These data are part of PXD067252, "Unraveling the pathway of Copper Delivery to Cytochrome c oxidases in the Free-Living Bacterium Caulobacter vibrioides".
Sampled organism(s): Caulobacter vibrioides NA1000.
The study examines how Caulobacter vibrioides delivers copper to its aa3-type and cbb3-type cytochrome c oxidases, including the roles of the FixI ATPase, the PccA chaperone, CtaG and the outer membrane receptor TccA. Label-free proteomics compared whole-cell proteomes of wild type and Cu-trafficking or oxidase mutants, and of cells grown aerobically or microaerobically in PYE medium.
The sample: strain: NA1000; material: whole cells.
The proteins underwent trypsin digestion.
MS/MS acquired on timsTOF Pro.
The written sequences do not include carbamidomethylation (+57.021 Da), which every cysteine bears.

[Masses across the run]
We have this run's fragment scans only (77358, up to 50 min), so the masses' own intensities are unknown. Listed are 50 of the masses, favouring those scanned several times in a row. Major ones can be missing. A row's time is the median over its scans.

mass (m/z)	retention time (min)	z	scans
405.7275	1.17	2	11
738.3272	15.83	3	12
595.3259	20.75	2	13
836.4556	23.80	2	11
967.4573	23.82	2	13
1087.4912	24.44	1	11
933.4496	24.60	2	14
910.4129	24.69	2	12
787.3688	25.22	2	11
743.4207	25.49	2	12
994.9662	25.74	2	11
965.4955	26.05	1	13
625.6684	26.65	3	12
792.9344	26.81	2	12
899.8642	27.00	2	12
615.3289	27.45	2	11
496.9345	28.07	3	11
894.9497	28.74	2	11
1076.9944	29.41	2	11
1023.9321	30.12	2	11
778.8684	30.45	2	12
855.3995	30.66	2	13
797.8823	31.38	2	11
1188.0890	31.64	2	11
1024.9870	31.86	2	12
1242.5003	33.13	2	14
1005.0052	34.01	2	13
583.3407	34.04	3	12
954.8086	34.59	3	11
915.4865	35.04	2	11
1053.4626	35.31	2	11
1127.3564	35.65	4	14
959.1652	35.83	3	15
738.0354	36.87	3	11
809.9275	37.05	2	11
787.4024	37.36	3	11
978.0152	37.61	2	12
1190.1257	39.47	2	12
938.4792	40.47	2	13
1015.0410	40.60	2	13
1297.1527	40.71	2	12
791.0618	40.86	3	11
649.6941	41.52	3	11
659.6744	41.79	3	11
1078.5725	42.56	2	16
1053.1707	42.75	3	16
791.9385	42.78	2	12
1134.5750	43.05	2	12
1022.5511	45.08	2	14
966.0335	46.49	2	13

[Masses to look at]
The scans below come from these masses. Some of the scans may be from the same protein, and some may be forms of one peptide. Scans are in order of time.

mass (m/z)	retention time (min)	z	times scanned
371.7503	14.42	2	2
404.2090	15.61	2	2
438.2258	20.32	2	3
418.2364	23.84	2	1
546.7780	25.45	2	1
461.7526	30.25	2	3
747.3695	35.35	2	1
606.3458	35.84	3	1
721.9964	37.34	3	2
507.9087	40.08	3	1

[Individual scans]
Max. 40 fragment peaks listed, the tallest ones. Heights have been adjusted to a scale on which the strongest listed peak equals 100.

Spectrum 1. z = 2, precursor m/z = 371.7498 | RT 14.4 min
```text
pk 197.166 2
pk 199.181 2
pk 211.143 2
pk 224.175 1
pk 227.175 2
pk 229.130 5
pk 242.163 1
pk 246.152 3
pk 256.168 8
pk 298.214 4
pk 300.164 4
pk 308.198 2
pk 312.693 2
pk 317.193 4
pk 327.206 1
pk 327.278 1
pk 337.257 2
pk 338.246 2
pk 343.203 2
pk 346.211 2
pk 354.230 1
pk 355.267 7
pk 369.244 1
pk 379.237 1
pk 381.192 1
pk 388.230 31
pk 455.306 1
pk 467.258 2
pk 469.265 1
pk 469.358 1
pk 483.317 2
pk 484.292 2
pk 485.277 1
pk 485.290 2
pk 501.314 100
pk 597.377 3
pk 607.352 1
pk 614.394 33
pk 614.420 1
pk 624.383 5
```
Proposed sequence: KILAAAR
Reliability: confident, 99%
Close rivals: none
Source protein: Methylcrotonyl-CoA carboxylase biotin-containing subunit (CCNA_02250, A0A0H3C9X8)
Assignments: 199.181 internal-IL-CO | 224.175 b2-H2O | 227.175 internal-IL | 229.130 y2-NH3 | 246.152 y2 | 298.214 internal-ILA | 300.164 y3-NH3 | 317.193 y3 | 327.278 a3 | 337.257 b3-H2O | 338.246 b3-NH3 | 355.267 b3 | 388.230 y4 | 484.292 y5-NH3 | 501.314 y5 | 597.377 y6-NH3 | 614.394 y6

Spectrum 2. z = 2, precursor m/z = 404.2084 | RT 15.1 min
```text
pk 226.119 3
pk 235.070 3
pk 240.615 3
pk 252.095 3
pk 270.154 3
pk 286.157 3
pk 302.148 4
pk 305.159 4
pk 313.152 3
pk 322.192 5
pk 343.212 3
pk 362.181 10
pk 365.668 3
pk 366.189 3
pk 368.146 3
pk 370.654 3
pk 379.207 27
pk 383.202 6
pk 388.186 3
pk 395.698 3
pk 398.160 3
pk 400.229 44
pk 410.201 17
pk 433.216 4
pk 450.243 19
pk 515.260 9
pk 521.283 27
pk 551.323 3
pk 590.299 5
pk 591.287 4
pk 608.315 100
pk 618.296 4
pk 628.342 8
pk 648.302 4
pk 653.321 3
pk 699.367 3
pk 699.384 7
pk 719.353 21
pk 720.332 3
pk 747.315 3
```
Proposed sequence: AQSAAGFR
Reliability: confident, 99%
Close rivals: none
Source protein: Acetyltransferase (CCNA_01531, A0A0H3C9M8)
Assignments: 305.159 y2-NH3 | 322.192 y2 | 362.181 y3-NH3 | 379.207 y3 | 395.698 prec-NH3^2 | 433.216 y4-NH3 | 450.243 y4 | 521.283 y5 | 590.299 y6-H2O | 591.287 y6-NH3 | 608.315 y6 | 719.353 y7-NH3

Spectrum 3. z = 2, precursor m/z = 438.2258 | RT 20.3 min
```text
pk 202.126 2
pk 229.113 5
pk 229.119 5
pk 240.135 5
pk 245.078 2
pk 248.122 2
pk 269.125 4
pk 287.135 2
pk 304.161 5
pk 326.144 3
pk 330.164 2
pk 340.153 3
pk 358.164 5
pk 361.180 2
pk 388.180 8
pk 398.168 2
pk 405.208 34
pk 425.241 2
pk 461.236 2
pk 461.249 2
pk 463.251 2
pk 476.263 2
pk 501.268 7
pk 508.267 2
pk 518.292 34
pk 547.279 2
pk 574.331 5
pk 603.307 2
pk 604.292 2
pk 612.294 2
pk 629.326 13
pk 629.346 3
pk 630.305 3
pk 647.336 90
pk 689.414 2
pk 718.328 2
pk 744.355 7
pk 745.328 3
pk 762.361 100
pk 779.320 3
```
Proposed sequence: LDELTER
Reliability: confident, 99%
Close rivals: none
Source protein: Methylcrotonyl-CoA carboxylase biotin-containing subunit (CCNA_02250, A0A0H3C9X8)
Assignments: 229.119 b2 | 245.078 internal-DE | 287.135 y2-NH3 | 304.161 y2 | 330.164 a3 | 340.153 b3-H2O | 358.164 b3 | 388.180 y3-NH3 | 405.208 y3 | 501.268 y4-NH3 | 518.292 y4 | 629.326 y5-H2O | 630.305 y5-NH3 | 647.336 y5 | 744.355 y6-H2O | 745.328 y6-NH3 | 762.361 y6

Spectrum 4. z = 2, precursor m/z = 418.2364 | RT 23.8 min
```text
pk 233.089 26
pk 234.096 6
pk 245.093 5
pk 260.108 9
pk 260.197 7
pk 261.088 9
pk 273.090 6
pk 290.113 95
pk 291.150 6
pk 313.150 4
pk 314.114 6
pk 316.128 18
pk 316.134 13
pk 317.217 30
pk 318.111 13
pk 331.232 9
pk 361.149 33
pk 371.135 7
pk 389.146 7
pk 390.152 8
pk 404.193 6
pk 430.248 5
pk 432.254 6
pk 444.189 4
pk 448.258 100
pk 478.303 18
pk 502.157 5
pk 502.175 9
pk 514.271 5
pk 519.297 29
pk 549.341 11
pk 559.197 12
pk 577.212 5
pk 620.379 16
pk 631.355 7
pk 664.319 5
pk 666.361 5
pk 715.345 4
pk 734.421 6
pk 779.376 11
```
Proposed sequence: TNAAFLAK
Reliability: fairly confident, 90%
Close rivals: none
Source protein: Methylcrotonyl-CoA carboxylase biotin-containing subunit (CCNA_02250, A0A0H3C9X8)
Assignments: 331.232 y3 | 478.303 y4 | 549.341 y5 | 620.379 y6 | 734.421 y7

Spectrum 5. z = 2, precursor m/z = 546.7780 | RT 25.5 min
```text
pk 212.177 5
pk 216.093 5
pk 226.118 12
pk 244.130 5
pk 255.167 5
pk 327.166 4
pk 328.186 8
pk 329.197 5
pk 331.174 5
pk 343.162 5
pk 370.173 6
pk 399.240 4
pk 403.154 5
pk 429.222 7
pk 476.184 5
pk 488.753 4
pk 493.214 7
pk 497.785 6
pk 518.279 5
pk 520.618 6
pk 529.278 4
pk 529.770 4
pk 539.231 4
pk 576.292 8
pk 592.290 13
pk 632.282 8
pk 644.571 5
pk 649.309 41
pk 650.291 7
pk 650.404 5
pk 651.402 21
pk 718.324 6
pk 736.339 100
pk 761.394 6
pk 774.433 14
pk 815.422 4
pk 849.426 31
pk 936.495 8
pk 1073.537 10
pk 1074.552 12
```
Proposed sequence: GSVLSGVSACR
Reliability: confident, 99%
Close rivals: none
Source protein: Type II secretion system protein N (CCNA_00182, A0A0H3C3Z1)
Assignments: 226.118 b3-H2O | 244.130 b3 | 476.184 y4-NH3 | 493.214 y4 | 592.290 y5 | 632.282 y6-NH3 | 649.309 y6 | 718.324 y7-H2O | 736.339 y7 | 849.426 y8

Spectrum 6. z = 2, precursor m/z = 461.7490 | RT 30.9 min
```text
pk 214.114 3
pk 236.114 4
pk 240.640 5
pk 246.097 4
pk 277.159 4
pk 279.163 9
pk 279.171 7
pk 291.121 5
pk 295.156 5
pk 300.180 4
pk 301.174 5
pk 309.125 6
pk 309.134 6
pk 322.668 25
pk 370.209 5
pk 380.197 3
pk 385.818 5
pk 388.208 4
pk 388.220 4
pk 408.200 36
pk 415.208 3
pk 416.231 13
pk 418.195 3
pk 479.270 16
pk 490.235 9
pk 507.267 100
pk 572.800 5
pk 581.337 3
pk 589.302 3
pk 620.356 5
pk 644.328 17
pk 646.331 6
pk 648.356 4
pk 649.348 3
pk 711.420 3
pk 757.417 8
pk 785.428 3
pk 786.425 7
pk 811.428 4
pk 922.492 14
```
Proposed sequence: HGNVVHLF
Reliability: confident, 99%
Close rivals: none
Source protein: Methylcrotonyl-CoA carboxylase biotin-containing subunit (CCNA_02250, A0A0H3C9X8)
Assignments: 279.171 y2 | 291.121 b3-H2O | 309.134 b3 | 322.668 b6^2 | 370.209 b7-H2O^2 | 408.200 b4 | 416.231 y3 | 479.270 a5 | 507.267 b5 | 644.328 b6 | 757.417 b7 | 785.428 y7 | 922.492 prec

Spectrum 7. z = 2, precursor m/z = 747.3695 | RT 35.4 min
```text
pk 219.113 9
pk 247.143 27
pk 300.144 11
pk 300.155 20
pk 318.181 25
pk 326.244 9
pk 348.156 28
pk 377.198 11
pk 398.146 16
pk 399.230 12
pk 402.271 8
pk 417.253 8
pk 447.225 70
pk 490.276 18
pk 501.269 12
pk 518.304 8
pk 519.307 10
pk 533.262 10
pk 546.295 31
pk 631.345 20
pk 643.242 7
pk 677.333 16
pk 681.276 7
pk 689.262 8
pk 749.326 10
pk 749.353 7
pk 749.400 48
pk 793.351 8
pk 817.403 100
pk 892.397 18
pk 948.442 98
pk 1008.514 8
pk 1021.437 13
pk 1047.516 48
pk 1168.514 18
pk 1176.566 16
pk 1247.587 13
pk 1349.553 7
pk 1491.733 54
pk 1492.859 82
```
Proposed sequence: VFAEVMADNDAALK
Reliability: confident, 99%
Close rivals: none
Source protein: Acetyltransferase (CCNA_01531, A0A0H3C9M8)
Assignments: 219.113 internal-FA | 247.143 b2 | 300.155 internal-AEV | 318.181 b3 | 348.156 internal-FAE | 402.271 y4 | 447.225 b4 | 546.295 b5 | 631.345 y6 | 677.333 b6 | 817.403 y8 | 948.442 y9 | 1047.516 y10 | 1176.566 y11 | 1247.587 y12

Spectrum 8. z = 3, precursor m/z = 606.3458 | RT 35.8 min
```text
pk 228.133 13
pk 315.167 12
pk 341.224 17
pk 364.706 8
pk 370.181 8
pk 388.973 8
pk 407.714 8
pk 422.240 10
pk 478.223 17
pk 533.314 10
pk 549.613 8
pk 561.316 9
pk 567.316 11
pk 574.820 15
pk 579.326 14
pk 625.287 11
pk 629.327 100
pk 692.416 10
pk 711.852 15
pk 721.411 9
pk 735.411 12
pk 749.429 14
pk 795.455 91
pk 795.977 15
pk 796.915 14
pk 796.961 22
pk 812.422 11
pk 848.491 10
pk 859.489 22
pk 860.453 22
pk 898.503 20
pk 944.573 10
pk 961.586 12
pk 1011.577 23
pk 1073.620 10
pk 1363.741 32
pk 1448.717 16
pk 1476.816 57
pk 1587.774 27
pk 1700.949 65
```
Proposed sequence: VQIINTHLGLVPQEQK
Reliability: confident, 99%
Close rivals: none
Source protein: Endonuclease/exonuclease/phosphatase family protein (CCNA_00557, A0A0H3C408)
Assignments: 228.133 b2 | 315.167 y5^2 | 341.224 b3 | 364.706 y6^2 | 574.820 y10^2 | 629.327 y5 | 795.455 y14^2 | 859.489 y15^2 | 898.503 y8 | 1011.577 y9 | 1363.741 y12 | 1476.816 y13 | 1700.949 y15-NH3

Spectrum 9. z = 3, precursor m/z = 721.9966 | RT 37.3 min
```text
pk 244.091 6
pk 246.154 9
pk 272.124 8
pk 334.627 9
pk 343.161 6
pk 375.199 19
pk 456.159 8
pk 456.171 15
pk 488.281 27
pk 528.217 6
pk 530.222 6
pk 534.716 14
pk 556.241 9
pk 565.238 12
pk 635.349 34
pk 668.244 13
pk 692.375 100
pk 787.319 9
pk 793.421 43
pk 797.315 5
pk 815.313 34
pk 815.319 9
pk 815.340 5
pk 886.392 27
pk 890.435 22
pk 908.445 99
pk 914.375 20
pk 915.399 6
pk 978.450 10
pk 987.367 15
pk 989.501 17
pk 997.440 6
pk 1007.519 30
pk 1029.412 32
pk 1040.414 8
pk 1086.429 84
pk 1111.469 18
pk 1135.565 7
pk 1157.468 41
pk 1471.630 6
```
Proposed sequence: CASHPDFVDGAVDTGFIEAR
Reliability: confident, 99%
Close rivals: none
Source protein: Methylcrotonyl-CoA carboxylase biotin-containing subunit (CCNA_02250, A0A0H3C9X8)
Assignments: 244.091 internal-DGA | 246.154 y2 | 272.124 internal-VDG | 334.627 b6^2 | 343.161 internal-VDGA | 375.199 y3 | 456.171 b4 | 488.281 y4 | 534.716 b10-H2O^2 | 635.349 y5 | 668.244 b6 | 692.375 y6 | 787.319 a7 | 793.421 y7 | 797.315 b7-H2O | 815.313 b7 | 886.392 b17-H2O^2 | 890.435 y8-H2O | 908.445 y8 | 914.375 b8 | 989.501 y9-H2O | 1007.519 y9 | 1029.412 b9 | 1086.429 b10 | 1135.565 y11 | 1157.468 b11

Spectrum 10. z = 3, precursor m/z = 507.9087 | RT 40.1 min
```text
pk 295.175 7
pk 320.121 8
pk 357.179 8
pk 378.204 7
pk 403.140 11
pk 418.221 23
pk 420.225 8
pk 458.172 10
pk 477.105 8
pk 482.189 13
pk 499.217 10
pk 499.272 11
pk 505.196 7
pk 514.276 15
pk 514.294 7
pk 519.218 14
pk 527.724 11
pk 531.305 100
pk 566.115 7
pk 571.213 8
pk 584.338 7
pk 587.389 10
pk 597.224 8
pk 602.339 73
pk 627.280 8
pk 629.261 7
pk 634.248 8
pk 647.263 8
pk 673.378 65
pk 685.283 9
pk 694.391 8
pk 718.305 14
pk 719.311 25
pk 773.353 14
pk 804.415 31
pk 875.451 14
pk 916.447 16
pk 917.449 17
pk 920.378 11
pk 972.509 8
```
Proposed sequence: AFSDEPAMAAIGWR
Reliability: confident, 99%
Close rivals: none
Source protein: Methylcrotonyl-CoA carboxylase biotin-containing subunit (CCNA_02250, A0A0H3C9X8)
Assignments: 418.221 y3 | 514.276 y4-NH3 | 531.305 y4 | 602.339 y5 | 629.261 b6-H2O | 647.263 b6 | 673.378 y6 | 718.305 b7 | 804.415 y7 | 875.451 y8 | 920.378 b9 | 972.509 y9

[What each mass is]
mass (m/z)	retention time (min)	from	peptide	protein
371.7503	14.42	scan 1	KILAAAR	Methylcrotonyl-CoA carboxylase biotin-containing subunit (A0A0H3C9X8)
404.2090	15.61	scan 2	AQSAAGFR	Acetyltransferase (A0A0H3C9M8)
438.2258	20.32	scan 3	LDELTER	Methylcrotonyl-CoA carboxylase biotin-containing subunit (A0A0H3C9X8)
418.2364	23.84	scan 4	TNAAFLAK	Methylcrotonyl-CoA carboxylase biotin-containing subunit (A0A0H3C9X8)
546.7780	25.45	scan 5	GSVLSGVSACR	Type II secretion system protein N (A0A0H3C3Z1)
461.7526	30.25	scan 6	HGNVVHLF	Methylcrotonyl-CoA carboxylase biotin-containing subunit (A0A0H3C9X8)
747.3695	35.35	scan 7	VFAEVMADNDAALK	Acetyltransferase (A0A0H3C9M8)
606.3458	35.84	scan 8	VQIINTHLGLVPQEQK	Endonuclease/exonuclease/phosphatase family protein (A0A0H3C408)
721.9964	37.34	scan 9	CASHPDFVDGAVDTGFIEAR	Methylcrotonyl-CoA carboxylase biotin-containing subunit (A0A0H3C9X8)
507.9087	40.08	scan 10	AFSDEPAMAAIGWR	Methylcrotonyl-CoA carboxylase biotin-containing subunit (A0A0H3C9X8)

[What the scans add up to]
- Scans 1, 3, 4, 6, 9 and 10: 6 peptides of Methylcrotonyl-CoA carboxylase biotin-containing subunit (CCNA_02250, A0A0H3C9X8). These scans cover residues 65-71, 218-225 and 421-469 of its 654 residues.
- Scans 2 and 7: 2 peptides of Acetyltransferase (CCNA_01531, A0A0H3C9M8). These scans cover residues 116-137 of its 184 residues.